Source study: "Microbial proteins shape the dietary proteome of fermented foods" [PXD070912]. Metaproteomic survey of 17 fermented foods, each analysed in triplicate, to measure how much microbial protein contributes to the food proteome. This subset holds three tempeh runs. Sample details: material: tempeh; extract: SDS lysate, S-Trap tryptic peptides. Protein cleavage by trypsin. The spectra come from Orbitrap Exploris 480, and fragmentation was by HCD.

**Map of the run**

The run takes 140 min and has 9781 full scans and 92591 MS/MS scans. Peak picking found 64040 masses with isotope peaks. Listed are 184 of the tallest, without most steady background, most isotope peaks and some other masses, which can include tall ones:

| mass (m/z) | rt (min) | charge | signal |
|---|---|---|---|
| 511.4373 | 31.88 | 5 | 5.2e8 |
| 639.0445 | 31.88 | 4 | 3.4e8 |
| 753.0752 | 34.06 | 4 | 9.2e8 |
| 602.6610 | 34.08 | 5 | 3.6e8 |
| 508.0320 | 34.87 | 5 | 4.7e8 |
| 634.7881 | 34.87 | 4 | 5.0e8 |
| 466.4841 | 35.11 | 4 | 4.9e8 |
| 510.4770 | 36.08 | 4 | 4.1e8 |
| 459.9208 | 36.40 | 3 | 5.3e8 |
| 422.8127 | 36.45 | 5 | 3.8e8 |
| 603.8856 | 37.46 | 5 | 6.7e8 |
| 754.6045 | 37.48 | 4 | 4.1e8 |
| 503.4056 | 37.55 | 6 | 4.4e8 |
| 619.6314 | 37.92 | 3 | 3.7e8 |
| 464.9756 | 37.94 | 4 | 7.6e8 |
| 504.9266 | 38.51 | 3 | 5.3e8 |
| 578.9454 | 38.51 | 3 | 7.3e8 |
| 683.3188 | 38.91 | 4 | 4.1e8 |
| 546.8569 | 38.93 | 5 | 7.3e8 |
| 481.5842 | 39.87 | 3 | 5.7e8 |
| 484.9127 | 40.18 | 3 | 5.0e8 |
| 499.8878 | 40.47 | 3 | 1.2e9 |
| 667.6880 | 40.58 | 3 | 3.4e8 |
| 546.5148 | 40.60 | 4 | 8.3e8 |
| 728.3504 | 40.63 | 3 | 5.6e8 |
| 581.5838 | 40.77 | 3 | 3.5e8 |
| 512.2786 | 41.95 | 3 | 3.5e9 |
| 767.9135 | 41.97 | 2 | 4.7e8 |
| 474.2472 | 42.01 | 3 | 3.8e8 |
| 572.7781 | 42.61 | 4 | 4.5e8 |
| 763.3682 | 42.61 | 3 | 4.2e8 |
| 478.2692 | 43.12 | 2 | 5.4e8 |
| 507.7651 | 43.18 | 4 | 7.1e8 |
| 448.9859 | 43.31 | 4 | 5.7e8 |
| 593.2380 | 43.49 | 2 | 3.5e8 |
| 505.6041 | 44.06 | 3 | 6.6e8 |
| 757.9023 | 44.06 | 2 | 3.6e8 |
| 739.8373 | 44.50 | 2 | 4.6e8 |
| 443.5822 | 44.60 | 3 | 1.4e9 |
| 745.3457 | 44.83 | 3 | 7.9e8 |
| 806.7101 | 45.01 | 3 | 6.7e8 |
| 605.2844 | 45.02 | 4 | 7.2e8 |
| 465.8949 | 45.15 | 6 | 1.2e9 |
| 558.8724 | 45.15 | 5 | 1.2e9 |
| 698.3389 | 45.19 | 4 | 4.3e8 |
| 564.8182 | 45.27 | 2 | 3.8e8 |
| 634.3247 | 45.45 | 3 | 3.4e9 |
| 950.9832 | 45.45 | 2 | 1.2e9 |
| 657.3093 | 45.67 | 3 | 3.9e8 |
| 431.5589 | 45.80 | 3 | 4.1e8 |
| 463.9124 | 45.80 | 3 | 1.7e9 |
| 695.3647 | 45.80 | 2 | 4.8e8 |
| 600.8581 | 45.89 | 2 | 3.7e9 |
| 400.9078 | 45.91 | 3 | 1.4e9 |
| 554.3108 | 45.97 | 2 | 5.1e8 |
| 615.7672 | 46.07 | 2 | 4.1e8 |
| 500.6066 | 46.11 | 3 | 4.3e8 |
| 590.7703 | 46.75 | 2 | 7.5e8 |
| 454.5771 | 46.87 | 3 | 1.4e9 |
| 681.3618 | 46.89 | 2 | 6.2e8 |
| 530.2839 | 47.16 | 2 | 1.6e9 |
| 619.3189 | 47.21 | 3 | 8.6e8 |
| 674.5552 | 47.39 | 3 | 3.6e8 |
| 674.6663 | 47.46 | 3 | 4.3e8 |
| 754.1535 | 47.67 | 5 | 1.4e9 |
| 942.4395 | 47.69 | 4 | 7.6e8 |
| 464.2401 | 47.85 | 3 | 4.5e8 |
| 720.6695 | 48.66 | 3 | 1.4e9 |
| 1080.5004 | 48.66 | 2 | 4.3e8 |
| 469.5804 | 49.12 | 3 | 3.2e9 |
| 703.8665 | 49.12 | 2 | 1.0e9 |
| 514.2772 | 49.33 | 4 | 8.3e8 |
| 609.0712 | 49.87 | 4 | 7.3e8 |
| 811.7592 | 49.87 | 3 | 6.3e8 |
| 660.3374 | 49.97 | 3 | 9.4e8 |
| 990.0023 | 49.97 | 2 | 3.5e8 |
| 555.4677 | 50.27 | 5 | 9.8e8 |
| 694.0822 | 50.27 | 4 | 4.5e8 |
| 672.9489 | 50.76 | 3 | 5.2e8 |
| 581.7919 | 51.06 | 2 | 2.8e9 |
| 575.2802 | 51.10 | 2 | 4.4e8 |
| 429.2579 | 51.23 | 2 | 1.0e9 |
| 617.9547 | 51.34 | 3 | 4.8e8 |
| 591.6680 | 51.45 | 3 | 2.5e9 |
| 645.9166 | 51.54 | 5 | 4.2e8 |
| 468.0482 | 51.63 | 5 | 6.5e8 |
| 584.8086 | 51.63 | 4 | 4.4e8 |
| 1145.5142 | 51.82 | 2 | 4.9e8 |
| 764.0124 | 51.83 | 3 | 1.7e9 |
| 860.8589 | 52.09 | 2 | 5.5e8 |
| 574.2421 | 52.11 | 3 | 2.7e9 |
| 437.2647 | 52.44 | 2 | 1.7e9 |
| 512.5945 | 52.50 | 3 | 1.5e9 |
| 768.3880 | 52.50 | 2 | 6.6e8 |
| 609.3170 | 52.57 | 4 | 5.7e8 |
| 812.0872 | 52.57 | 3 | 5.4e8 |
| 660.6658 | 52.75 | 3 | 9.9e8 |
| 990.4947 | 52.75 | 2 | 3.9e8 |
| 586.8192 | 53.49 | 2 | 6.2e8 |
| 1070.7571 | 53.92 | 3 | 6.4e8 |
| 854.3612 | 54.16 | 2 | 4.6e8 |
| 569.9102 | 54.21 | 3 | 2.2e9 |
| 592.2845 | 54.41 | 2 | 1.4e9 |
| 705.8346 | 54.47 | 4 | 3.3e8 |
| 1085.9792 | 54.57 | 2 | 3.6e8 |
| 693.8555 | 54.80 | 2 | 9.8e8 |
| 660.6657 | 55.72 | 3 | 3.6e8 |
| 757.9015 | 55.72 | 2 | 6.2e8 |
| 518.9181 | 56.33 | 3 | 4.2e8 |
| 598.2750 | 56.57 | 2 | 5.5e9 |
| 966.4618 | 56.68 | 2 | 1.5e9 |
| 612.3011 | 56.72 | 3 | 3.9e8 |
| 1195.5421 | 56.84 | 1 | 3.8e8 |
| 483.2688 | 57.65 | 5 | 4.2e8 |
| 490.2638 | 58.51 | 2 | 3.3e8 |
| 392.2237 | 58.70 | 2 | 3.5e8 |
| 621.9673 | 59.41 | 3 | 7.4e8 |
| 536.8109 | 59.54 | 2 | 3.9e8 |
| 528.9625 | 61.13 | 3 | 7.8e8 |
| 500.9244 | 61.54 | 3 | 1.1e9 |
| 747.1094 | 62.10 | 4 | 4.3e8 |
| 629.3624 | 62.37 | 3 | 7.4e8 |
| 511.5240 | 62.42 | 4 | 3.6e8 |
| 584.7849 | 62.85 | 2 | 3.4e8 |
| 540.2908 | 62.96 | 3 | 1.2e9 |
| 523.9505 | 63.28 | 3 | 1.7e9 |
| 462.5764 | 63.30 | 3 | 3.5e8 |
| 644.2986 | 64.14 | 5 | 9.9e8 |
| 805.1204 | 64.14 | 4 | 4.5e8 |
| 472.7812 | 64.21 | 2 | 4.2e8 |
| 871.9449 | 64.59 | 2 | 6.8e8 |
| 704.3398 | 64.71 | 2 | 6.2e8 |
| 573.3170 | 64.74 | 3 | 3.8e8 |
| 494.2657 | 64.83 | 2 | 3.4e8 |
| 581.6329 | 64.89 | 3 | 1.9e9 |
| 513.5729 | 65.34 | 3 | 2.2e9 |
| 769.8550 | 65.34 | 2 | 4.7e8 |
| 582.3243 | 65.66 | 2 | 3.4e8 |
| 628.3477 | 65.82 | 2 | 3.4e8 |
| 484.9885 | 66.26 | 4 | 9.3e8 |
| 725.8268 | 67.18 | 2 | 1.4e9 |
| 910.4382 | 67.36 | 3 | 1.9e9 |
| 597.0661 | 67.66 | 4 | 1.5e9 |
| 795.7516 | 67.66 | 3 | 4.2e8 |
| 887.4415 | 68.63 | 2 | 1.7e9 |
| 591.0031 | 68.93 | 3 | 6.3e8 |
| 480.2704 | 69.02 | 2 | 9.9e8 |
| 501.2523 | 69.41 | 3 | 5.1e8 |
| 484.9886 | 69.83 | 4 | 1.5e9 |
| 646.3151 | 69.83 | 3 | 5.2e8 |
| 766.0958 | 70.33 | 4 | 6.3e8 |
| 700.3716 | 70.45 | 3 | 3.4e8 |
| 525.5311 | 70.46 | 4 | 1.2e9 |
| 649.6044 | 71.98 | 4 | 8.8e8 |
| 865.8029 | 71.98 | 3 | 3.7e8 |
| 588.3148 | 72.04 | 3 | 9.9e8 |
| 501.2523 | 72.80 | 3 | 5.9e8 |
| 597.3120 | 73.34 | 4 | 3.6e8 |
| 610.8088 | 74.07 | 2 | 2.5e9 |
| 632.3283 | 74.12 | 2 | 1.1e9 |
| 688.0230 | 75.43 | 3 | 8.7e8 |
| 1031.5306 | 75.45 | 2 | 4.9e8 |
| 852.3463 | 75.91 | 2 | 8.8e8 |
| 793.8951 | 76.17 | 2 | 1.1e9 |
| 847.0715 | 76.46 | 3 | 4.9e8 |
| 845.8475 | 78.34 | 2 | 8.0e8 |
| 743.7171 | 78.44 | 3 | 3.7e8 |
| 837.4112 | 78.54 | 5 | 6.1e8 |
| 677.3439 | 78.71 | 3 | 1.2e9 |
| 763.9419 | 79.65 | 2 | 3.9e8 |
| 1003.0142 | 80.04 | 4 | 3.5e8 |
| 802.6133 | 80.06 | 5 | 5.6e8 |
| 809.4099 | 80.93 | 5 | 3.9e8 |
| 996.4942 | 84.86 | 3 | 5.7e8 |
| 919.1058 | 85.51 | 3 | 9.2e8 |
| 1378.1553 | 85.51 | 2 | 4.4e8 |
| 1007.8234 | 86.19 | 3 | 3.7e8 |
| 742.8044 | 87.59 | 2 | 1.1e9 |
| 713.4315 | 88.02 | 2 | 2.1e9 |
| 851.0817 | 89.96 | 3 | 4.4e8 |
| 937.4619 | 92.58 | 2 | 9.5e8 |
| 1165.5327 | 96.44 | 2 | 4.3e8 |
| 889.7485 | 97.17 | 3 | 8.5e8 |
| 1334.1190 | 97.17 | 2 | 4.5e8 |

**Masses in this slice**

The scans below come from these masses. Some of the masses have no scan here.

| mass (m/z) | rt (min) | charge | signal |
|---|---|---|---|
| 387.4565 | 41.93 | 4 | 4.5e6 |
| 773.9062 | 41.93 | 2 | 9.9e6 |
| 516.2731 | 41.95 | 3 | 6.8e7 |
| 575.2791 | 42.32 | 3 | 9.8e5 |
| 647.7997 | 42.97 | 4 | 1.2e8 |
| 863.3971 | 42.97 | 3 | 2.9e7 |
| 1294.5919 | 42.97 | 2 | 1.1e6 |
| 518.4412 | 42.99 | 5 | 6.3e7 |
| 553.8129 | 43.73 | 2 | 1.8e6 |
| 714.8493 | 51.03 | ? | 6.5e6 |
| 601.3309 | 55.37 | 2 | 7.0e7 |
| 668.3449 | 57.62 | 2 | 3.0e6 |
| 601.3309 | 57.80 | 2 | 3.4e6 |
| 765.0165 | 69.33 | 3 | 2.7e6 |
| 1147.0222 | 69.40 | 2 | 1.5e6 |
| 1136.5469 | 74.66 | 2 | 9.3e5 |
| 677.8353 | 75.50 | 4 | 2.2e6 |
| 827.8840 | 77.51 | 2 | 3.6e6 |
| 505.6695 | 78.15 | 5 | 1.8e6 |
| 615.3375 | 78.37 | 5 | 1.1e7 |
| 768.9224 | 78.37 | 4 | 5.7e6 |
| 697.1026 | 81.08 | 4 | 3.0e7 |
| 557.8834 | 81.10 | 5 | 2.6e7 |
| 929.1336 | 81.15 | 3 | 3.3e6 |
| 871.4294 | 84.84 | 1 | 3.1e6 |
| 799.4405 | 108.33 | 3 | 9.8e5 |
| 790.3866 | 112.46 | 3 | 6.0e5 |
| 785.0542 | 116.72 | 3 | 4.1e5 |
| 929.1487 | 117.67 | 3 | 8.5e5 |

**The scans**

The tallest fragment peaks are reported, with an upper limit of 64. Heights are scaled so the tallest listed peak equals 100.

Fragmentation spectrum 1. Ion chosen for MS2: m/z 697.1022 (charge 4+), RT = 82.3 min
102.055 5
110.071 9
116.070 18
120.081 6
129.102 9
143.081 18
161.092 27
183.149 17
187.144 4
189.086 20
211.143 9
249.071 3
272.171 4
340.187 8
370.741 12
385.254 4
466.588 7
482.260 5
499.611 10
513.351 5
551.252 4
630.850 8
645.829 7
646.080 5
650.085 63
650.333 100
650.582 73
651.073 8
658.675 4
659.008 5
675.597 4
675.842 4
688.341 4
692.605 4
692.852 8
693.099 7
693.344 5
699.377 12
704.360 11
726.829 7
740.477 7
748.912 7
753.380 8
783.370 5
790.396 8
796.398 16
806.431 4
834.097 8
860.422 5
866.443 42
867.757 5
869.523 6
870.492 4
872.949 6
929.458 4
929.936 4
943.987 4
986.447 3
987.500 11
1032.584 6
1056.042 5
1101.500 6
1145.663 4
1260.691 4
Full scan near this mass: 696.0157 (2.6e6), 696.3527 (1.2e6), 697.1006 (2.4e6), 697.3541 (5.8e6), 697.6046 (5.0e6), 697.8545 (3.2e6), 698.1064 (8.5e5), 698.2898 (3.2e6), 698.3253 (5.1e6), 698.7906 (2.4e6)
Peak assignments:
* 272.171 = y2
* 385.254 = y3
* 513.351 = y4
* 740.477 = y7
* 370.741 = y7^2+
* 869.523 = y8
* 1032.584 = y9
* 1145.663 = y10
* 1260.691 = y11
* 630.850 = y11^2+
* 699.377 = y12^2+
* 466.588 = y12^3+
* 748.912 = y13^2+
* 499.611 = y13^3+
* 806.431 = y14^2+
* 943.987 = y16^2+
* 987.500 = y17^2+
* 658.675 = y17^3+
* 1056.042 = y18^2+
* 704.360 = y18^3+
* 753.380 = y19^3+
* 796.398 = y20^3+
* 834.097 = y21^3+
* 866.443 = y22^3+
* 650.085 = y22^4+
* 189.086 = b2
* 161.092 = a2
* 692.605 = parent-H2O^4+
* 692.852 = parent-NH3^4+
* 340.187 = internal-PIE
* 102.055 = imm(E)
* 110.071 = imm(H)
* 120.081 = imm(F)
* 650.333 = y22^4+ isotope
* 650.582 = y22^4+ 2nd isotope
* 659.008 = y17^3+ isotope
* 693.099 = parent-NH3^4+ isotope
* 693.344 = parent-NH3^4+ 2nd isotope
Best hit: STPIEFHSFQDVHDLYEGGIKLPR
Posterior probability: 99%
Alternatives: n/a

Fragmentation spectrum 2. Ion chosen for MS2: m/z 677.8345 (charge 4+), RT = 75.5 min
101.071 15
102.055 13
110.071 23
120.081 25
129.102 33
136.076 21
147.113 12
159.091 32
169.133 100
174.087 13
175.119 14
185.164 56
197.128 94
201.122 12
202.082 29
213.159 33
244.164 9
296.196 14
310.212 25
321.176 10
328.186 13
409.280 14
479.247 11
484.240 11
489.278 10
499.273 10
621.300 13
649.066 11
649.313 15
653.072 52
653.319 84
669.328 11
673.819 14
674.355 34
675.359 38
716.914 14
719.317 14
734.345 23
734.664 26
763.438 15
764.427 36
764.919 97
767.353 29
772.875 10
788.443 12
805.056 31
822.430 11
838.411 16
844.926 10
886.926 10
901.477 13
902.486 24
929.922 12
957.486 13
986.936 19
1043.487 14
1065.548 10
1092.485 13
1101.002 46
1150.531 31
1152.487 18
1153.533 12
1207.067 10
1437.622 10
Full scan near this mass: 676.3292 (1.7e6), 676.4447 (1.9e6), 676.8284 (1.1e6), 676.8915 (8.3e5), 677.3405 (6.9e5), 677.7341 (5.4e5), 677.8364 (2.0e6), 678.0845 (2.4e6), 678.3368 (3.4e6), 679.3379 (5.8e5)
Peak assignments:
* 147.113 = y1
* 321.176 = y3
* 484.240 = y4
* 621.300 = y5
* 1152.487 = y9
* 1437.622 = y11
* 719.317 = y11^2+
* 929.922 = y15^2+
* 986.936 = y16^2+
* 1043.487 = y17^2+
* 1101.002 = y18^2+
* 734.345 = y18^3+
* 1150.531 = y19^2+
* 767.353 = y19^3+
* 1207.067 = y20^2+
* 805.056 = y20^3+
* 653.072 = y22^4+
* 197.128 = b2
* 296.196 = b3
* 409.280 = b4
* 129.102 = y1-H2O
* 1092.485 = y18-NH3^2+
* 169.133 = a2
* 185.164 = internal-VL-CO
* 213.159 = internal-VL
* 310.212 = internal-PVL
* 328.186 = internal-LVD
* 101.071 = imm(Q)
* 102.055 = imm(E)
* 110.071 = imm(H)
* 136.076 = imm(Y)
* 159.091 = imm(W)
* 653.319 = y22^4+ isotope
Best hit: VPVLVDLNGNHLWVNC(cam)EQHYSSK
Posterior probability: 99%
Alternatives: n/a

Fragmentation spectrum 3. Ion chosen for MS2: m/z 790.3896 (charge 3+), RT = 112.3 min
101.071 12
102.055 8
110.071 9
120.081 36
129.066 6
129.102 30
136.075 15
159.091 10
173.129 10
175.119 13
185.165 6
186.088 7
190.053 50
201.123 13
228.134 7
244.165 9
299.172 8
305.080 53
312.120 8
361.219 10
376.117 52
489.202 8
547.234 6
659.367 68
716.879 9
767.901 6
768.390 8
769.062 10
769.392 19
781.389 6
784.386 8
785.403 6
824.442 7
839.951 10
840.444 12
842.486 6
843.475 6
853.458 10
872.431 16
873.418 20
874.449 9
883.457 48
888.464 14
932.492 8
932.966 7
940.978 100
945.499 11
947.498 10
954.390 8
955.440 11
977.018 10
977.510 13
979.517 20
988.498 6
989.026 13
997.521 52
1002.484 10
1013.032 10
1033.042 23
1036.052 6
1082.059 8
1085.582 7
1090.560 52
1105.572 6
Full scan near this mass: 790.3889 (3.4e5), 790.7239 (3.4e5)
Peak assignments:
* 175.119 = y1
* 361.219 = y3
* 659.367 = y11^2+
* 716.879 = y12^2+
* 839.951 = y14^2+
* 883.457 = y15^2+
* 940.978 = y16^2+
* 997.521 = y17^2+
* 1033.042 = y18^2+
* 1090.560 = y19^2+
* 190.053 = b1
* 305.080 = b2
* 376.117 = b3
* 489.202 = b4
* 874.449 = y15-H2O^2+
* 312.120 = b3-CH4SO
* 784.386 = parent-H2O^3+
* 102.055 = imm(E)
* 120.081 = imm(F)
Best hit: (ac)-M(ox)DAIDSVFDPLREFAKDSVR
Posterior probability: 99%
Alternatives: n/a

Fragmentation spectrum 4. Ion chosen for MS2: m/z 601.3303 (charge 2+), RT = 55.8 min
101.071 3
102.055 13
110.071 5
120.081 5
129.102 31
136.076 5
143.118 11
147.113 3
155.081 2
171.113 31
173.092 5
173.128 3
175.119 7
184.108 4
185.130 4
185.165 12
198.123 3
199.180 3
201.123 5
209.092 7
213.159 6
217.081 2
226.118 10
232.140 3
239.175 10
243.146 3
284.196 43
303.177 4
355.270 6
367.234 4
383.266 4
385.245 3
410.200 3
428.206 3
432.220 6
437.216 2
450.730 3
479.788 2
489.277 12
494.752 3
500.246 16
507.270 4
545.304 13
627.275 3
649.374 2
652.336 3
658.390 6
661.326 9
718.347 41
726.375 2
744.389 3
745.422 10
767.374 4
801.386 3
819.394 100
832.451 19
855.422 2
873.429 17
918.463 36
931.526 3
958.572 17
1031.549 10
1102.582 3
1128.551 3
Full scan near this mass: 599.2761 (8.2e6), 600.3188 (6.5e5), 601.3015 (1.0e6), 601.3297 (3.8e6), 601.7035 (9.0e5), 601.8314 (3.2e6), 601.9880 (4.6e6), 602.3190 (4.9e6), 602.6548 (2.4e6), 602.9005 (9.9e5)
Peak assignments:
* 175.119 = y1
* 232.140 = y2
* 489.277 = y5
* 661.326 = y7
* 718.347 = y8
* 819.394 = y9
* 410.200 = y9^2+
* 918.463 = y10
* 1031.549 = y11
* 1102.582 = y12
* 171.113 = b2
* 284.196 = b3
* 383.266 = b4
* 801.386 = y9-H2O
* 450.730 = y10-H2O^2+
* 507.270 = y11-H2O^2+
* 143.118 = a2
* 355.270 = a4
* 173.128 = internal-VT-CO
* 185.130 = internal-AL
* 185.165 = internal-LV-CO
* 201.123 = internal-VT
* 213.159 = internal-LV
* 385.245 = internal-ALVT
Best hit: VALVTGGDSGIGR
Posterior probability: 99%
Alternatives: n/a

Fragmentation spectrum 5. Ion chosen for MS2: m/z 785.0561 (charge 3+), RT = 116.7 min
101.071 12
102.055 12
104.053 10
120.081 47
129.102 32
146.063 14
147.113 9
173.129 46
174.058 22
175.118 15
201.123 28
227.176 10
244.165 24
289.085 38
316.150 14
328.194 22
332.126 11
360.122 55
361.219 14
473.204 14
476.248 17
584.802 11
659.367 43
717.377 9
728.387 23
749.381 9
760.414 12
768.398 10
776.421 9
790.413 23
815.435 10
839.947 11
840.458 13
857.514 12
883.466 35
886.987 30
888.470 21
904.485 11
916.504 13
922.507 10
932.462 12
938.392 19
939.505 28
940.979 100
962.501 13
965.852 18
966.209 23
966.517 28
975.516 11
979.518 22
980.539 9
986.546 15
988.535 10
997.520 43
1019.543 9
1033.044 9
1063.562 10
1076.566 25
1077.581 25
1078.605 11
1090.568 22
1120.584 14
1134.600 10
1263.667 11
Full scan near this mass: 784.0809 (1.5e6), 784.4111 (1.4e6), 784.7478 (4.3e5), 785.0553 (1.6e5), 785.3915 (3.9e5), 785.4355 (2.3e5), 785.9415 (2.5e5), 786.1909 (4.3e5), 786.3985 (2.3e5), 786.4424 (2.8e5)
Relative to scan 3, this peptide measures about 16.00 Da lighter. The peaks in common include that scan's y1, y3, y11^2+, y14^2+, y15^2+, y16^2+, y17^2+ and y18^2+. Shifted by that mass: scan 3's b1 to 174.058, b2 to 289.085, b3 to 360.122, b4 to 473.204.
Peak assignments:
* 175.118 = y1
* 361.219 = y3
* 476.248 = y4
* 659.367 = y11^2+
* 790.413 = y13^2+
* 839.947 = y14^2+
* 883.466 = y15^2+
* 940.979 = y16^2+
* 997.520 = y17^2+
* 1033.044 = y18^2+
* 174.058 = b1
* 289.085 = b2
* 360.122 = b3
* 473.204 = b4
* 932.462 = y16-NH3^2+
* 146.063 = a1
* 332.126 = a3
* 316.150 = internal-IDS
* 102.055 = imm(E)
* 104.053 = imm(M)
* 120.081 = imm(F)
Best hit: (ac)-MDAIDSVFDPLREFAKDSVR
Posterior probability: 99%
Alternatives: n/a

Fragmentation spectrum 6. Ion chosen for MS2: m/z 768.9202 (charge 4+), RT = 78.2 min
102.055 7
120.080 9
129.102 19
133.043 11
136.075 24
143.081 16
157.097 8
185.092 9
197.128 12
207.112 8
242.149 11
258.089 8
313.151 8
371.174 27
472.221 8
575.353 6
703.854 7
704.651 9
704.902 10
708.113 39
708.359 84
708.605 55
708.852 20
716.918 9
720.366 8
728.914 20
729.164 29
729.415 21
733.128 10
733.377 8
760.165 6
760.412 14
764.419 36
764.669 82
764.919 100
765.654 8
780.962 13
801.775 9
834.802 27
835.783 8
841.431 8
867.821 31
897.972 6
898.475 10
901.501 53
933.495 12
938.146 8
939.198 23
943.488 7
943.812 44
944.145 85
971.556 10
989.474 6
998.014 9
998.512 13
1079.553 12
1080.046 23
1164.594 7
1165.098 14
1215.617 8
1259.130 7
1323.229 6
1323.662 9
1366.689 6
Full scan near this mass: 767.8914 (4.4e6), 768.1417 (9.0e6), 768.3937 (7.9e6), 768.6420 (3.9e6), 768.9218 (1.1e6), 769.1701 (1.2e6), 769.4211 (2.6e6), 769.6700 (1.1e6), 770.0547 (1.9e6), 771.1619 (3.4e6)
Peak assignments:
* 716.918 = y13^2+
* 780.962 = y14^2+
* 801.775 = y21^3+
* 834.802 = y22^3+
* 867.821 = y23^3+
* 901.501 = y24^3+
* 939.198 = y25^3+
* 704.651 = y25^4+
* 971.556 = y26^3+
* 728.914 = y26^4+
* 258.089 = b2
* 371.174 = b3
* 472.221 = b4
* 133.043 = a1
* 764.419 = parent-H2O^4+
* 764.669 = parent-NH3^4+
* 102.055 = imm(E)
* 136.075 = imm(Y)
* 704.902 = y25^4+ isotope
* 729.164 = y26^4+ isotope
* 729.415 = y26^4+ 2nd isotope
* 764.919 = parent-NH3^4+ isotope
Best hit: C(cam)PLTVVQSRNELDKGIGTIISSPYRIR
Posterior probability: 90%
Alternatives: n/a

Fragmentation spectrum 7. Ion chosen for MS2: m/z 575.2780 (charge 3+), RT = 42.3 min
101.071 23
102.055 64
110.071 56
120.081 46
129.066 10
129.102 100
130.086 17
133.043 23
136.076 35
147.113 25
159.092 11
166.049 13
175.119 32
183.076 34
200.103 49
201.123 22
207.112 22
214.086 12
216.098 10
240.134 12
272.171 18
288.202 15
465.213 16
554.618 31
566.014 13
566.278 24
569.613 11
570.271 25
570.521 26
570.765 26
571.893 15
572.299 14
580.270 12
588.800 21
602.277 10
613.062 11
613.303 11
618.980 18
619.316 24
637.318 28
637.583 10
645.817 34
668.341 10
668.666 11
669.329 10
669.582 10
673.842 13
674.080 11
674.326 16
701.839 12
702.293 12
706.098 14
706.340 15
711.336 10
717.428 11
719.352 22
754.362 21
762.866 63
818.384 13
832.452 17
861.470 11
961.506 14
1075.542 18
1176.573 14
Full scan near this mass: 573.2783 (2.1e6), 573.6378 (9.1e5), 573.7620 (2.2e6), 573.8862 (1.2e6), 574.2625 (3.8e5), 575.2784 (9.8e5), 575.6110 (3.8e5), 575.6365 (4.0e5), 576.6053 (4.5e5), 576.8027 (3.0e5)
Peak assignments:
* 175.119 = y1
* 288.202 = y2
* 717.428 = y6
* 832.452 = y7
* 961.506 = y8
* 1075.542 = y9
* 1176.573 = y10
* 588.800 = y10^2+
* 645.817 = y11^2+
* 719.352 = y12^2+
* 762.866 = y13^2+
* 200.103 = b2
* 754.362 = y13-NH3^2+
* 818.384 = y14-NH3^2+
* 183.076 = b2-NH3
* 569.613 = parent-NH3^3+
* 101.071 = imm(Q)
* 102.055 = imm(E)
* 120.081 = imm(F)
Best hit: AQSFNTNEDTAEKLR
Posterior probability: 99%
Alternatives: n/a

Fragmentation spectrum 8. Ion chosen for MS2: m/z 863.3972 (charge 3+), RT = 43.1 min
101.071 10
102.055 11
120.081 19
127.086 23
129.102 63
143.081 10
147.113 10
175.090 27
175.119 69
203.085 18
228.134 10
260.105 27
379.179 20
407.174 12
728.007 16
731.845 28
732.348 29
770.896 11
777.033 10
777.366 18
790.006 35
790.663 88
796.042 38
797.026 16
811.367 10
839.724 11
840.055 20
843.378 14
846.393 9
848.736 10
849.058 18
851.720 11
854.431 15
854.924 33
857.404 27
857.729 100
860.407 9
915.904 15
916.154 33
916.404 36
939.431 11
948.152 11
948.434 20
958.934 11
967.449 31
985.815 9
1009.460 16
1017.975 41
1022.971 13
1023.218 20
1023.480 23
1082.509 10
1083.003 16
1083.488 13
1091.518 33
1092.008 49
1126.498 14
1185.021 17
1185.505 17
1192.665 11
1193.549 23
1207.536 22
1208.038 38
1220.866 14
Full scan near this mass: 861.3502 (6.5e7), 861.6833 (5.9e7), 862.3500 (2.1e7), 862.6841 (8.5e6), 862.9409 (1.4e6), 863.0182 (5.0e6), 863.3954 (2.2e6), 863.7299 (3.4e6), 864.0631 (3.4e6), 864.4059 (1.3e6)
Peak assignments:
* 175.119 = y1
* 948.434 = y7
* 731.845 = y11^2+
* 967.449 = y16^2+
* 1017.975 = y17^2+
* 1091.518 = y18^2+
* 777.033 = y19^3+
* 1193.549 = y20^2+
* 796.042 = y20^3+
* 203.085 = b2
* 260.105 = b3
* 407.174 = b4
* 1126.498 = b11
* 1207.536 = b21^2+
* 958.934 = y16-NH3^2+
* 1009.460 = y17-NH3^2+
* 1082.509 = y18-H2O^2+
* 1083.003 = y18-NH3^2+
* 175.090 = a2
* 379.179 = a4
* 857.729 = parent-NH3^3+
* 101.071 = imm(Q)
* 102.055 = imm(E)
* 120.081 = imm(F)
* 732.348 = y11^2+ isotope
* 777.366 = y19^3+ isotope
* 1208.038 = b21^2+ isotope
Best hit: AMGFFTGGNKDQTREEEEETRR
Posterior probability: 90%
Alternatives: n/a

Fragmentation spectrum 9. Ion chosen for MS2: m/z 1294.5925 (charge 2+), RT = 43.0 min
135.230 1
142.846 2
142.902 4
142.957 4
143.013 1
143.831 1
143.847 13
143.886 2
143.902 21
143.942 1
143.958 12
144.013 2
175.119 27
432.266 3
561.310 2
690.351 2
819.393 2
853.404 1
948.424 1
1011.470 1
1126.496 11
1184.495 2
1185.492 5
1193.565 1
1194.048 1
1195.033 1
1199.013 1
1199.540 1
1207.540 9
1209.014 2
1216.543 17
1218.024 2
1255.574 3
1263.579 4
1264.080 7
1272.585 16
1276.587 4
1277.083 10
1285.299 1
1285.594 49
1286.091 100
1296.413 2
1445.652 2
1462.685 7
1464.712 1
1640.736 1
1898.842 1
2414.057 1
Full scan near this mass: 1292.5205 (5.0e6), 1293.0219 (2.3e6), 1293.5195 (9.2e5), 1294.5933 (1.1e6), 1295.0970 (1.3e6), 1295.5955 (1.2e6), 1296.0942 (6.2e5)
Same neutral mass as scan 8, in a different charge state and at about the same time. Recurring here: that scan's b11, b21^2+, y1, y7 and y20^2+.
Peak assignments:
* 175.119 = y1
* 432.266 = y3
* 561.310 = y4
* 690.351 = y5
* 819.393 = y6
* 948.424 = y7
* 1462.685 = y11
* 853.404 = y13^2+
* 1193.565 = y20^2+
* 1011.470 = b10
* 1126.496 = b11
* 1640.736 = b15
* 1898.842 = b17
* 2414.057 = b21
* 1207.540 = b21^2+
* 1216.543 = y9-NH3
* 1445.652 = y11-NH3
* 1199.013 = b21-NH3^2+
* 1285.594 = parent-H2O^2+
* 1286.091 = parent-NH3^2+
Best hit: AMGFFTGGNKDQTREEEEETRR
Posterior probability: 90%
Alternatives: n/a

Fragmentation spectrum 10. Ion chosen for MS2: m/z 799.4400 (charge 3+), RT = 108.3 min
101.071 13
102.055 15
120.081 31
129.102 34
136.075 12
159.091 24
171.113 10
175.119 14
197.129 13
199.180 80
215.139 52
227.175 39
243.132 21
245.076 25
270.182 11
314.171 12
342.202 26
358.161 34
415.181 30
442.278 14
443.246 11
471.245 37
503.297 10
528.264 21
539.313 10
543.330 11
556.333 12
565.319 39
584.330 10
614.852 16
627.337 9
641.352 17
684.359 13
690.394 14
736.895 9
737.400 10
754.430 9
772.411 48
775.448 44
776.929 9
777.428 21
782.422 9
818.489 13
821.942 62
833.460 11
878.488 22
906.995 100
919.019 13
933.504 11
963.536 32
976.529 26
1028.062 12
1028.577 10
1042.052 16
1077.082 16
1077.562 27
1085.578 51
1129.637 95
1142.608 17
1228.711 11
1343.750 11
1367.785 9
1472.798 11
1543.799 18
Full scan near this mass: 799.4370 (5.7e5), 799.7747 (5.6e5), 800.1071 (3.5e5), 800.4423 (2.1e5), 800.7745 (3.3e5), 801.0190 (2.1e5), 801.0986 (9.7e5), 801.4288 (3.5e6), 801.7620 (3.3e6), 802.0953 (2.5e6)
Peak assignments:
* 175.119 = y1
* 442.278 = y4
* 543.330 = y5
* 690.394 = y6
* 818.489 = y7
* 933.504 = y8
* 1129.637 = y10
* 565.319 = y10^2+
* 1228.711 = y11
* 614.852 = y11^2+
* 1343.750 = y12
* 1472.798 = y13
* 736.895 = y13^2+
* 1543.799 = y14
* 772.411 = y14^2+
* 821.942 = y15^2+
* 878.488 = y16^2+
* 906.995 = y17^2+
* 963.536 = y18^2+
* 1028.062 = y19^2+
* 1085.578 = y20^2+
* 227.175 = b2
* 342.202 = b3
* 471.245 = b4
* 584.330 = b5
* 641.352 = b6
* 754.430 = b7
* 199.180 = a2
* 556.333 = a5
* 171.113 = internal-LG
* 197.129 = internal-VP
* 215.139 = internal-EL-CO
* 243.132 = internal-EL
* 245.076 = internal-DE
* 270.182 = internal-GIV
* 358.161 = internal-LDE
* 415.181 = internal-DELG
* 102.055 = imm(E)
* 120.081 = imm(F)
* 737.400 = y13^2+ isotope
Best hit: LLDELGIVAEDVPVDKFTPLGR
Posterior probability: 99%
Alternatives: n/a

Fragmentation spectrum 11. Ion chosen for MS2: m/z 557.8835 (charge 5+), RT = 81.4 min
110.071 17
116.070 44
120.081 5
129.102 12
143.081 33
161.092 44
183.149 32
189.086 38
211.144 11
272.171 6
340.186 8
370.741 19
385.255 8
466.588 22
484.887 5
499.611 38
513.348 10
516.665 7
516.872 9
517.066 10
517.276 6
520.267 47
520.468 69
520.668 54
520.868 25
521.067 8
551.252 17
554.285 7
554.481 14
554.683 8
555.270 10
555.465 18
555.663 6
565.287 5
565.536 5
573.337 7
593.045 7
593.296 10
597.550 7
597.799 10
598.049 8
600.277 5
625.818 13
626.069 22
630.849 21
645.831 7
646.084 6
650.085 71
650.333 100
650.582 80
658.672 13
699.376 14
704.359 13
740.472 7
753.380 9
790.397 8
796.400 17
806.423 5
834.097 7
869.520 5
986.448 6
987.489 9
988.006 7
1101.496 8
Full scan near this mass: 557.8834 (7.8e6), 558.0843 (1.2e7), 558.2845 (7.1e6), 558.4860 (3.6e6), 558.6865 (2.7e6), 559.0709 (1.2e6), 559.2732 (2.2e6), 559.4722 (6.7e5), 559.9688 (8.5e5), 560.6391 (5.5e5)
The same neutral mass as scan 1, in a different charge state. The peaks in common include scan 1's y13^3+, y14^2+, y17^2+, y17^3+, y18^3+, y19^3+, y20^3+ and y21^3+.
Peak assignments:
* 272.171 = y2
* 385.255 = y3
* 513.348 = y4
* 740.472 = y7
* 370.741 = y7^2+
* 869.520 = y8
* 573.337 = y10^2+
* 630.849 = y11^2+
* 699.376 = y12^2+
* 466.588 = y12^3+
* 499.611 = y13^3+
* 806.423 = y14^2+
* 987.489 = y17^2+
* 658.672 = y17^3+
* 704.359 = y18^3+
* 753.380 = y19^3+
* 796.400 = y20^3+
* 834.097 = y21^3+
* 520.267 = y22^5+
* 189.086 = b2
* 161.092 = a2
* 554.285 = parent-H2O^5+
* 554.481 = parent-NH3^5+
* 340.186 = internal-PIE
* 110.071 = imm(H)
* 120.081 = imm(F)
* 520.468 = y22^5+ isotope
* 520.668 = y22^5+ 2nd isotope
* 520.868 = y22^5+ 3rd isotope
* 554.683 = parent-NH3^5+ isotope
Best hit: STPIEFHSFQDVHDLYEGGIKLPR
Posterior probability: 99%
Alternatives: n/a

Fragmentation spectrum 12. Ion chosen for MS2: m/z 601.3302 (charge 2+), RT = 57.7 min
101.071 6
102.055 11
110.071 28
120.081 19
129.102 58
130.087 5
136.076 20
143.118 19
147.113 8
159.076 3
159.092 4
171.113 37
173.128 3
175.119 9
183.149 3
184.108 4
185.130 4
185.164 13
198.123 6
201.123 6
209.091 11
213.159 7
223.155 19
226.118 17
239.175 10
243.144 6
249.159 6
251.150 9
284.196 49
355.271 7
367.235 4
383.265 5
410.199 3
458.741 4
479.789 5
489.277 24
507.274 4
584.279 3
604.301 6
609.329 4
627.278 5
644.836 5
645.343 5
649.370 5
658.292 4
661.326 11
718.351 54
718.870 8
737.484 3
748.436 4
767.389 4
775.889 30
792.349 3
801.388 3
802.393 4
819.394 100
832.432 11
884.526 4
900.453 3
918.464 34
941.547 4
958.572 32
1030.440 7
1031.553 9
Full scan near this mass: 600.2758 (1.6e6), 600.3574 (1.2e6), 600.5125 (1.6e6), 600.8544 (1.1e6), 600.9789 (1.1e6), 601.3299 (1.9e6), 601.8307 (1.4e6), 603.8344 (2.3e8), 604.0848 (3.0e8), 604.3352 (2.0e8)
Same precursor as scan 4, but 2 min later. Recurring here: scan 4's y1, y5, y7, y8, y9, y9^2+, y10 and y11.
Peak assignments:
* 175.119 = y1
* 489.277 = y5
* 604.301 = y6
* 661.326 = y7
* 718.351 = y8
* 819.394 = y9
* 410.199 = y9^2+
* 918.464 = y10
* 1031.553 = y11
* 171.113 = b2
* 284.196 = b3
* 383.265 = b4
* 801.388 = y9-H2O
* 900.453 = y10-H2O
* 507.274 = y11-H2O^2+
* 143.118 = a2
* 355.271 = a4
* 159.076 = internal-TG
* 173.128 = internal-VT-CO
* 185.130 = internal-AL
* 185.164 = internal-LV-CO
* 201.123 = internal-VT
* 213.159 = internal-LV
Best hit: VALVTGGDSGIGR
Posterior probability: 98%
Alternatives: n/a

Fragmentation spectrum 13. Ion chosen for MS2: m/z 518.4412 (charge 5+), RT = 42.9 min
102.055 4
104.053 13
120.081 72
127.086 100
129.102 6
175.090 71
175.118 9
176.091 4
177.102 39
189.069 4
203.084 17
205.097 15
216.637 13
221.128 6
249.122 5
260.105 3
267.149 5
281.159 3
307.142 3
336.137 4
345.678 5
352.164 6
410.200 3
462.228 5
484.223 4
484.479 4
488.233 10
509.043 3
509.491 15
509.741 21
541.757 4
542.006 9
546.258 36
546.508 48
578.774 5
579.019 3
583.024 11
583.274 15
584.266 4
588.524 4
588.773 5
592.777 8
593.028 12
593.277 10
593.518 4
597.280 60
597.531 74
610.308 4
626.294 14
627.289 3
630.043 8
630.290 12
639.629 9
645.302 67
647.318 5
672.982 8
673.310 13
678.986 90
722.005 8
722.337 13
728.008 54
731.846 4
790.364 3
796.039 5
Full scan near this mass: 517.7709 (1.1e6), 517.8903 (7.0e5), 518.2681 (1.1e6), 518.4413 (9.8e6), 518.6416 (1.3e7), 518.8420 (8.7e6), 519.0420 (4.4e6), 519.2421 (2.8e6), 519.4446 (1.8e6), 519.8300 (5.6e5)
Same neutral mass as scan 8, at another charge and at about the same time. Shared peaks include scan 8's b2, b3, y1, y11^2+ and y20^3+.
Peak assignments:
* 175.118 = y1
* 216.637 = y3^2+
* 281.159 = y4^2+
* 345.678 = y5^2+
* 410.200 = y6^2+
* 731.846 = y11^2+
* 488.233 = y11^3+
* 626.294 = y15^3+
* 645.302 = y16^3+
* 678.986 = y17^3+
* 728.008 = y18^3+
* 796.039 = y20^3+
* 203.084 = b2
* 260.105 = b3
* 175.090 = a2
* 177.102 = internal-GF-CO
* 189.069 = internal-MG
* 205.097 = internal-GF
* 221.128 = internal-FT-CO
* 249.122 = internal-FT
* 336.137 = internal-MGF
* 352.164 = internal-GFF
* 102.055 = imm(E)
* 104.053 = imm(M)
* 120.081 = imm(F)
* 176.091 = a2 isotope
Best hit: AMGFFTGGNKDQTREEEEETRR
Posterior probability: 99%
Alternatives: n/a

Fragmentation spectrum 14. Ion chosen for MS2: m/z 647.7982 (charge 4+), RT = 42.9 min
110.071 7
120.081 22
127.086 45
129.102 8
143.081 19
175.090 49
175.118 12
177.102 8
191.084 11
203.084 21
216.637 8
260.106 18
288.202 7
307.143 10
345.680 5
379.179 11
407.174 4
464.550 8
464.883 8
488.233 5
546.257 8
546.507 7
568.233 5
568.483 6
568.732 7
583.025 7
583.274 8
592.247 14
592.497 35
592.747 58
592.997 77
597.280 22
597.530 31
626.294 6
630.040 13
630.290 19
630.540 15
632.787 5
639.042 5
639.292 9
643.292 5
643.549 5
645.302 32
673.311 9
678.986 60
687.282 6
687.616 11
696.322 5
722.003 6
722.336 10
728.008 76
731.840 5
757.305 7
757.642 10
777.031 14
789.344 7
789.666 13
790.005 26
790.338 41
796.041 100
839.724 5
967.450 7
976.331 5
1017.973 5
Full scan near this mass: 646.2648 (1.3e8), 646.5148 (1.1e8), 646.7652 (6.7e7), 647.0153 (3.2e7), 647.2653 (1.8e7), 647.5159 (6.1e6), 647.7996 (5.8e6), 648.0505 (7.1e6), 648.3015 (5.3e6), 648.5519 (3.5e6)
Same neutral mass as scan 13, at another charge and at about the same time. The peaks in common include that scan's y5^2+, y11^2+, y11^3+, y15^3+, y16^3+, y17^3+, y18^3+ and y20^3+.
Peak assignments:
* 175.118 = y1
* 216.637 = y3^2+
* 345.680 = y5^2+
* 731.840 = y11^2+
* 488.233 = y11^3+
* 626.294 = y15^3+
* 967.450 = y16^2+
* 645.302 = y16^3+
* 1017.973 = y17^2+
* 678.986 = y17^3+
* 728.008 = y18^3+
* 777.031 = y19^3+
* 583.025 = y19^4+
* 796.041 = y20^3+
* 597.280 = y20^4+
* 839.724 = y21^3+
* 630.040 = y21^4+
* 203.084 = b2
* 260.106 = b3
* 407.174 = b4
* 175.090 = a2
* 379.179 = a4
* 643.292 = parent-H2O^4+
* 643.549 = parent-NH3^4+
* 120.081 = imm(F)
* 583.274 = y19^4+ isotope
* 597.530 = y20^4+ isotope
* 630.290 = y21^4+ isotope
* 630.540 = y21^4+ 2nd isotope
Best hit: AMGFFTGGNKDQTREEEEETRR
Posterior probability: 99%
Alternatives: n/a

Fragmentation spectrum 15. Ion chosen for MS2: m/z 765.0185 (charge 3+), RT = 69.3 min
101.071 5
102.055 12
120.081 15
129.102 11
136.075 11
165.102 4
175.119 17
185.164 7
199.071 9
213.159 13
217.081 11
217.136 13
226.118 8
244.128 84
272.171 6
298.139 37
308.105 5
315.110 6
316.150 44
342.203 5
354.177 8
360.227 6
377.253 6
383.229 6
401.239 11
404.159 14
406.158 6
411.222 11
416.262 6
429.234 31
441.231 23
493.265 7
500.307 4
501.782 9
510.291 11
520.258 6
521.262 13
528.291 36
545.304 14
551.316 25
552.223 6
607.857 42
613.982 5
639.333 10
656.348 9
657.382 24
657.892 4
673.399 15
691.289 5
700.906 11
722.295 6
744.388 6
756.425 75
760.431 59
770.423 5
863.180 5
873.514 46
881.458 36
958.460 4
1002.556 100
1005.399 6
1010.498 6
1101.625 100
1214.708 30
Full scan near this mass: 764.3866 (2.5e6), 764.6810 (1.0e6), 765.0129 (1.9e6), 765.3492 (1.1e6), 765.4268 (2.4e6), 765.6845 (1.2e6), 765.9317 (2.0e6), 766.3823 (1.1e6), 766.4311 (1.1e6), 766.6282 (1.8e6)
Peak assignments:
* 175.119 = y1
* 528.291 = y4
* 656.348 = y5
* 881.458 = y7
* 441.231 = y7^2+
* 1010.498 = y8
* 722.295 = b6
* 639.333 = y5-NH3
* 217.136 = a2
* 101.071 = imm(Q)
* 102.055 = imm(E)
* 120.081 = imm(F)
* 136.075 = imm(Y)
Best hit: MIYPGC(cam)PSTFEEPQQPQQR
Posterior probability: 90%
Alternatives: n/a

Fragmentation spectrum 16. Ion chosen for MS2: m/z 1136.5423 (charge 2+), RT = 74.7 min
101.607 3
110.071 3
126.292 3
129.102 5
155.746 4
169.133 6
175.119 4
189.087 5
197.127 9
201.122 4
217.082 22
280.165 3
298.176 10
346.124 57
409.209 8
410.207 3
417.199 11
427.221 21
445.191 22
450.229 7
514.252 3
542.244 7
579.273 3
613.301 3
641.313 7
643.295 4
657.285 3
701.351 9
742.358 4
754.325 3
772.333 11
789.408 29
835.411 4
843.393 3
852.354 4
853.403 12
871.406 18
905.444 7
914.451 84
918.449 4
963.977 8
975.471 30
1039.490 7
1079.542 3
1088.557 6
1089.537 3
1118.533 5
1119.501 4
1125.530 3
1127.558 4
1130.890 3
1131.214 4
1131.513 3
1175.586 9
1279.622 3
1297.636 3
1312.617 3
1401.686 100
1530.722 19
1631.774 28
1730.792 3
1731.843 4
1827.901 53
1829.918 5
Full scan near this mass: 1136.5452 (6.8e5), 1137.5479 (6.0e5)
Peak assignments:
* 175.119 = y1
* 450.229 = y4
* 579.273 = y5
* 789.408 = y7
* 918.449 = y8
* 975.471 = y9
* 1088.557 = y10
* 1175.586 = y11
* 1401.686 = y13
* 701.351 = y13^2+
* 1530.722 = y14
* 1631.774 = y15
* 1827.901 = y17
* 914.451 = y17^2+
* 963.977 = y18^2+
* 217.082 = b2
* 346.124 = b3
* 445.191 = b4
* 542.244 = b5
* 641.313 = b6
* 742.358 = b7
* 871.406 = b8
* 905.444 = y17-H2O^2+
* 853.403 = b8-H2O
* 189.087 = a2
* 417.199 = a4
* 514.252 = a5
* 169.133 = internal-VP-CO
* 197.127 = internal-VP
* 201.122 = internal-VT
* 280.165 = internal-PVT-H2O
* 298.176 = internal-PVT
* 427.221 = internal-PVTE
Best hit: SEEVPVTEPESIGEPLESTSR
Posterior probability: 99%
Alternatives: n/a

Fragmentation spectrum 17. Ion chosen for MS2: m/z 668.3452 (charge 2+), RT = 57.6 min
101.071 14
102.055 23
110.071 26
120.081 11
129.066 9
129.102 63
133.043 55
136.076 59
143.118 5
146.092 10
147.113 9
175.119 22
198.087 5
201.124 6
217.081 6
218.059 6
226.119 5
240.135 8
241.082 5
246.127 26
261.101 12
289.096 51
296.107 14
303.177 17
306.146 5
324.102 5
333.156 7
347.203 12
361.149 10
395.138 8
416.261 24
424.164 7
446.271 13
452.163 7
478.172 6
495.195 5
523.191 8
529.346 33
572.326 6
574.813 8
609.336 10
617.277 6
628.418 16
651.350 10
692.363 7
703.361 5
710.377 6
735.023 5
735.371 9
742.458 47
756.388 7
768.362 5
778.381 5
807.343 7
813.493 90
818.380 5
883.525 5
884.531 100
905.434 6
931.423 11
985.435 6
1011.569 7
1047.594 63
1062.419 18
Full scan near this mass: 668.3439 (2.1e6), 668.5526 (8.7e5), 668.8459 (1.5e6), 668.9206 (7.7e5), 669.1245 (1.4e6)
Peak assignments:
* 175.119 = y1
* 303.177 = y2
* 416.261 = y3
* 529.346 = y4
* 628.418 = y5
* 742.458 = y6
* 813.493 = y7
* 884.531 = y8
* 1047.594 = y9
* 129.066 = b2
* 289.096 = b3
* 452.163 = b4
* 523.191 = b5
* 807.343 = b8
* 101.071 = a2
* 261.101 = a3
* 424.164 = a4
* 218.059 = internal-GC(cam)
* 296.107 = internal-C(cam)Y-CO
* 306.146 = internal-YAA
* 324.102 = internal-C(cam)Y
* 395.138 = internal-C(cam)YA
* 133.043 = imm(C(cam))
* 136.076 = imm(Y)
Best hit: AGC(cam)YAANVIIQR
Posterior probability: 99%
Alternatives: n/a
Likely interfering peptide: KVDEYGNVEKQTDEYGNPVHAASVTYVATR [z=5] - y3 347.203, y4 446.271, y5 609.336, b8 905.434

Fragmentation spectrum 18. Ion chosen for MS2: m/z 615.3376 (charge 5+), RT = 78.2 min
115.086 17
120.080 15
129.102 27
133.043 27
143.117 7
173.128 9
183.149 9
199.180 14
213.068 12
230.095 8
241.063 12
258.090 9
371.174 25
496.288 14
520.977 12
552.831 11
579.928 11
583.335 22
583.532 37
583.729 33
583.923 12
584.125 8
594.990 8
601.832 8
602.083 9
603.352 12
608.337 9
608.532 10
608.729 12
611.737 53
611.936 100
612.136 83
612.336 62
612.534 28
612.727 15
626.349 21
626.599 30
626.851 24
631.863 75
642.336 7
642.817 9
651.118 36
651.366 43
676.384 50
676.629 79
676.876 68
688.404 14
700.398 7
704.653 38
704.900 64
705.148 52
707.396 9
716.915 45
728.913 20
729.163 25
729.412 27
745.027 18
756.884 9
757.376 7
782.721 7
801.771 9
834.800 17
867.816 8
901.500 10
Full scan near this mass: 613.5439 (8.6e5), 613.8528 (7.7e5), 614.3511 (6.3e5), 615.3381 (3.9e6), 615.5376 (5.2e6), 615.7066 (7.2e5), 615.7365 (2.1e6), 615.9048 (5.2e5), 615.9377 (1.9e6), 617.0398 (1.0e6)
The same neutral mass as scan 6, at another charge and at about the same time. The peaks in common include scan 6's b2, b3, y13^2+, y21^3+, y22^3+, y23^3+ and y24^3+.
Peak assignments:
* 496.288 = y8^2+
* 552.831 = y9^2+
* 603.352 = y10^2+
* 631.863 = y11^2+
* 688.404 = y12^2+
* 716.915 = y13^2+
* 520.977 = y14^3+
* 801.771 = y21^3+
* 834.800 = y22^3+
* 867.816 = y23^3+
* 901.500 = y24^3+
* 258.090 = b2
* 371.174 = b3
* 642.817 = b11^2+
* 133.043 = a1
* 230.095 = a2
* 611.737 = parent-H2O^5+
* 611.936 = parent-NH3^5+
* 612.136 = parent-NH3^5+ isotope
* 612.336 = parent-NH3^5+ 2nd isotope
* 612.534 = parent-NH3^5+ 3rd isotope
Best hit: C(cam)PLTVVQSRNELDKGIGTIISSPYRIR
Posterior probability: 99%
Alternatives: n/a

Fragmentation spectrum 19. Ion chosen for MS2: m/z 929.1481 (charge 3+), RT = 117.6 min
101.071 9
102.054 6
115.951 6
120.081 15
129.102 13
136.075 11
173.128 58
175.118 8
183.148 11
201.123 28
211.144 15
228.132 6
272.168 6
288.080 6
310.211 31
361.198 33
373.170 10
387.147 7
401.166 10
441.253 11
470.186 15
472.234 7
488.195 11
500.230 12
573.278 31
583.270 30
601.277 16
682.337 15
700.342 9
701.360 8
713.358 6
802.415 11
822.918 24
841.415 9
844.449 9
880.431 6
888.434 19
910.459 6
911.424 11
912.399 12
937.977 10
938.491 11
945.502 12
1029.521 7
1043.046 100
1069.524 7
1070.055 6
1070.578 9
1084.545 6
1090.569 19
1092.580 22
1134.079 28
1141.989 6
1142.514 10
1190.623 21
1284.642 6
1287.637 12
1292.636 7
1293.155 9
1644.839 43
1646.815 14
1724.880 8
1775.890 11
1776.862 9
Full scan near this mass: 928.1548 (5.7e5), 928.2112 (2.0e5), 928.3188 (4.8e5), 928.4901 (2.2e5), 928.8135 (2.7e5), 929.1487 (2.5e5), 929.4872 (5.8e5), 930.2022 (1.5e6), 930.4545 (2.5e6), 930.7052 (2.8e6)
Peak assignments:
* 175.118 = y1
* 361.198 = y2
* 573.278 = y4
* 701.360 = y5
* 802.415 = y6
* 1287.637 = y10
* 1644.839 = y13
* 822.918 = y13^2+
* 1775.890 = y14
* 888.434 = y14^2+
* 937.977 = y15^2+
* 1043.046 = y17^2+
* 1092.580 = y18^2+
* 1292.636 = y22^2+
* 201.123 = b2
* 373.170 = b4
* 488.195 = b5
* 601.277 = b6
* 700.342 = b7
* 470.186 = b5-H2O
* 583.270 = b6-H2O
* 682.337 = b7-H2O
* 173.128 = a2
* 183.148 = internal-PL-CO
* 211.144 = internal-PL
* 228.132 = internal-NI
* 288.080 = internal-GDD
* 310.211 = internal-IVP
* 387.147 = internal-VGDD
* 401.166 = internal-GDDI
* 441.253 = internal-PLVM
* 102.054 = imm(E)
* 120.081 = imm(F)
Best hit: TVGDDIVPLVMPFIEENITKPDWR via the M+1 peak
Posterior probability: 90%
Alternatives: n/a

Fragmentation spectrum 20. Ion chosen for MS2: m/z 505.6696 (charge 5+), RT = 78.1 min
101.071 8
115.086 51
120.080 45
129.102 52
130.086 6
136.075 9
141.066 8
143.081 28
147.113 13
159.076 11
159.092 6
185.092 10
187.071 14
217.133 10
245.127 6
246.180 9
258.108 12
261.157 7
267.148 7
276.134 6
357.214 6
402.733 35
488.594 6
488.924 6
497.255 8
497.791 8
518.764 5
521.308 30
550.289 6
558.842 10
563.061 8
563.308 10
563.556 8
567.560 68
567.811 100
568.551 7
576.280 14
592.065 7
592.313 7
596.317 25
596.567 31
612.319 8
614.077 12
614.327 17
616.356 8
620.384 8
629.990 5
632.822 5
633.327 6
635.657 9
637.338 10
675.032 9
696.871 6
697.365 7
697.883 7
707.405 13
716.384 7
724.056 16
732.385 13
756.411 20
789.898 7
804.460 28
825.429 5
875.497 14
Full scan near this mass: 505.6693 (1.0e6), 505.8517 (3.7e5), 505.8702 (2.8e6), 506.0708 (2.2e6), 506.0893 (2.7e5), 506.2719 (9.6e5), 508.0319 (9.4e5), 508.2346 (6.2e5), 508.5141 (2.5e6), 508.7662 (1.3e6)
Peak assignments:
* 147.113 = y1
* 246.180 = y2
* 521.308 = y4
* 261.157 = y4^2+
* 707.405 = y6
* 804.460 = y7
* 402.733 = y7^2+
* 875.497 = y8
* 558.842 = y10^2+
* 616.356 = y11^2+
* 697.883 = y12^2+
* 675.032 = y17^3+
* 724.056 = y18^3+
* 756.411 = y19^3+
* 143.081 = b2
* 258.108 = b3
* 635.657 = b17^3+
* 129.102 = y1-H2O
* 130.086 = y1-NH3
* 357.214 = y3-NH3
* 115.086 = a2
* 159.076 = internal-AD-CO
* 185.092 = internal-PS
* 187.071 = internal-AD
* 217.133 = internal-PF-CO
* 245.127 = internal-PF
* 276.134 = internal-FQ
* 101.071 = imm(Q)
* 120.080 = imm(F)
* 136.075 = imm(Y)
* 159.092 = imm(W)
Best hit: AADPFAKKDWYDIKAPSVFQVK
Posterior probability: 99%
Alternatives: n/a

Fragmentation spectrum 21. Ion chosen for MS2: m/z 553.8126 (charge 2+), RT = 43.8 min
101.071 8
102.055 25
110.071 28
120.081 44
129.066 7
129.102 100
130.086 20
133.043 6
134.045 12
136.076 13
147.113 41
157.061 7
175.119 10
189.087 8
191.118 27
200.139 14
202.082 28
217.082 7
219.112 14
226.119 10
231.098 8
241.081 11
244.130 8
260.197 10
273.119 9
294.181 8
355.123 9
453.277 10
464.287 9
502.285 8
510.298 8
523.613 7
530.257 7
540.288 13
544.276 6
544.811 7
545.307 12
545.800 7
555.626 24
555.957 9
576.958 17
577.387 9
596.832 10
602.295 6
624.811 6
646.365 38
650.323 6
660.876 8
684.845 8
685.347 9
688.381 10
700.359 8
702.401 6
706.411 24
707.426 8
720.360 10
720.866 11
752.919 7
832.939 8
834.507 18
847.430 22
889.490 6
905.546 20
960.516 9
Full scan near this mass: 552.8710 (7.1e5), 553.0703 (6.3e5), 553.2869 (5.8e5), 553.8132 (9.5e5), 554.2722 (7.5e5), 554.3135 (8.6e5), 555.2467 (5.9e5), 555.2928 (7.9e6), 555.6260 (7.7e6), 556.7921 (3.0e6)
Peak assignments:
* 147.113 = y1
* 260.197 = y2
* 464.287 = y4
* 706.411 = y6
* 834.507 = y7
* 905.546 = y8
* 453.277 = y8^2+
* 510.298 = y9^2+
* 202.082 = b2
* 273.119 = b3
* 530.257 = b5
* 700.359 = b7
* 847.430 = b8
* 960.516 = b9
* 129.102 = y1-H2O
* 130.086 = y1-NH3
* 544.811 = parent-H2O^2+
* 102.055 = imm(E)
* 120.081 = imm(F)
Best hit: SNAKEIGFIK
Posterior probability: 99%
Alternatives: n/a

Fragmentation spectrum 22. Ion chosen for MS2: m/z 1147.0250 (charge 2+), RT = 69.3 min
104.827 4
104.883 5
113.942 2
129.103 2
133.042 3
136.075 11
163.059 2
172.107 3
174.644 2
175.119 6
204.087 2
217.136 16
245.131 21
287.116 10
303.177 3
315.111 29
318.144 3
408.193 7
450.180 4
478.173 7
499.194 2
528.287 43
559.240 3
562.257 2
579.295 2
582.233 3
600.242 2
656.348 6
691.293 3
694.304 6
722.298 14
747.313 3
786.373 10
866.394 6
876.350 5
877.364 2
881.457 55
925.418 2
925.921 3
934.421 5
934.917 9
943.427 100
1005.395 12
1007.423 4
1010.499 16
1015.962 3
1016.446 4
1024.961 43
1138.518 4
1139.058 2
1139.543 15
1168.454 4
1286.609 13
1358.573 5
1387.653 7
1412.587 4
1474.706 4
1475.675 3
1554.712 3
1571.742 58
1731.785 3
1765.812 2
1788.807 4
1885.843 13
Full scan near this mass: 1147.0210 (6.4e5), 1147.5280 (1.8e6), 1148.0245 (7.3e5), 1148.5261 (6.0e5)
Same neutral mass as scan 15, at another charge and at about the same time. Recurring here: scan 15's b6, y1, y4, y5, y7 and y8.
Peak assignments:
* 175.119 = y1
* 303.177 = y2
* 528.287 = y4
* 656.348 = y5
* 881.457 = y7
* 1010.499 = y8
* 1139.543 = y9
* 1286.609 = y10
* 1387.653 = y11
* 1474.706 = y12
* 1571.742 = y13
* 786.373 = y13^2+
* 1731.785 = y14
* 866.394 = y14^2+
* 1788.807 = y15
* 1885.843 = y16
* 943.427 = y16^2+
* 1024.961 = y17^2+
* 245.131 = b2
* 408.193 = b3
* 722.298 = b6
* 1007.423 = b9
* 1412.587 = b12
* 1554.712 = y13-NH3
* 934.421 = y16-H2O^2+
* 934.917 = y16-NH3^2+
* 1015.962 = y17-H2O^2+
* 1016.446 = y17-NH3^2+
* 217.136 = a2
* 694.304 = a6
* 1138.518 = parent-NH3^2+
* 315.111 = internal-PGC(cam)
* 318.144 = internal-YPG
* 478.173 = internal-YPGC(cam)
* 499.194 = internal-PGC(cam)PS
* 600.242 = internal-PGC(cam)PST
* 691.293 = internal-PSTFEE
* 133.042 = imm(C(cam))
* 136.075 = imm(Y)
Best hit: MIYPGC(cam)PSTFEEPQQPQQR
Posterior probability: 99%
Alternatives: n/a

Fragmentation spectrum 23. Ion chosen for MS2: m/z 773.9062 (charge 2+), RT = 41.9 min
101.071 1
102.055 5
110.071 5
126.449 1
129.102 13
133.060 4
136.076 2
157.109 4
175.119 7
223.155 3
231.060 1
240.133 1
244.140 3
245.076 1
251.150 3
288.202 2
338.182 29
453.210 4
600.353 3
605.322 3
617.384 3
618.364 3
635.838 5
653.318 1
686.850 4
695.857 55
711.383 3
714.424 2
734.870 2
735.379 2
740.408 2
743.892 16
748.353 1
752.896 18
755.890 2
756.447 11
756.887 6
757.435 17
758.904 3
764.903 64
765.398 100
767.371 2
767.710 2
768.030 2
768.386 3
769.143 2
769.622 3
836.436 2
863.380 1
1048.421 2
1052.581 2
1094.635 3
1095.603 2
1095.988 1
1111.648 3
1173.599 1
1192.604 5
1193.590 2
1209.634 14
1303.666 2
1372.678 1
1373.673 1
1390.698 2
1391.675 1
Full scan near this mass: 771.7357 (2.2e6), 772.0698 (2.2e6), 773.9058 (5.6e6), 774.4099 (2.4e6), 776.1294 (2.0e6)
Peak assignments:
* 175.119 = y1
* 338.182 = y2
* 453.210 = y3
* 836.436 = y6
* 1303.666 = y10
* 1390.698 = y11
* 695.857 = y11^2+
* 244.140 = b2
* 711.383 = b6
* 1209.634 = b10
* 605.322 = b10^2+
* 686.850 = b11^2+
* 157.109 = y1-H2O
* 1373.673 = y11-NH3
* 1192.604 = b10-NH3
* 764.903 = parent-H2O^2+
* 765.398 = parent-NH3^2+
* 101.071 = imm(Q)
* 102.055 = imm(E)
* 136.076 = imm(Y)
Best hit: RSPQLENLRDYR
Posterior probability: 99%
Alternatives: n/a

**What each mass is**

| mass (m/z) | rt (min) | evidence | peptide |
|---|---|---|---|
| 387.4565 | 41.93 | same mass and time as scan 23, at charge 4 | RSPQLENLRDYR |
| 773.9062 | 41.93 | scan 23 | RSPQLENLRDYR |
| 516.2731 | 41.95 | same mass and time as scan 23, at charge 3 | RSPQLENLRDYR |
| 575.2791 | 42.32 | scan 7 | AQSFNTNEDTAEKLR |
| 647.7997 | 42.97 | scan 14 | AMGFFTGGNKDQTREEEEETRR |
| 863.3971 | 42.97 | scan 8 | AMGFFTGGNKDQTREEEEETRR |
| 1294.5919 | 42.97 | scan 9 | AMGFFTGGNKDQTREEEEETRR |
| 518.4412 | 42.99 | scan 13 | AMGFFTGGNKDQTREEEEETRR |
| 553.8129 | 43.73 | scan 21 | SNAKEIGFIK |
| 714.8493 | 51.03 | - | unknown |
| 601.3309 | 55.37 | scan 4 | VALVTGGDSGIGR |
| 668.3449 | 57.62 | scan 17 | AGC(cam)YAANVIIQR |
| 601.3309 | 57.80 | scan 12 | VALVTGGDSGIGR |
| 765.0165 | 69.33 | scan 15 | MIYPGC(cam)PSTFEEPQQPQQR |
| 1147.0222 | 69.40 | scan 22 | MIYPGC(cam)PSTFEEPQQPQQR |
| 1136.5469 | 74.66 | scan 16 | SEEVPVTEPESIGEPLESTSR |
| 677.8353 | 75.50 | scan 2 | VPVLVDLNGNHLWVNC(cam)EQHYSSK |
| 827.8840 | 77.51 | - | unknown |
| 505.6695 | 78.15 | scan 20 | AADPFAKKDWYDIKAPSVFQVK |
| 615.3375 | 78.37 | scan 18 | C(cam)PLTVVQSRNELDKGIGTIISSPYRIR |
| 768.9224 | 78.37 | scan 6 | C(cam)PLTVVQSRNELDKGIGTIISSPYRIR |
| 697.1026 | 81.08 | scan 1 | STPIEFHSFQDVHDLYEGGIKLPR |
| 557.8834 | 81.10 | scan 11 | STPIEFHSFQDVHDLYEGGIKLPR |
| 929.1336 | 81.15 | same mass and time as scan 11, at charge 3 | STPIEFHSFQDVHDLYEGGIKLPR |
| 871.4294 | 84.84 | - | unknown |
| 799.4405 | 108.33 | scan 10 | LLDELGIVAEDVPVDKFTPLGR |
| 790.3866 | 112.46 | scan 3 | (ac)-M(ox)DAIDSVFDPLREFAKDSVR |
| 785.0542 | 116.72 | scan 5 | (ac)-MDAIDSVFDPLREFAKDSVR |
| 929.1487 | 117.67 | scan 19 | TVGDDIVPLVMPFIEENITKPDWR via the M+1 peak |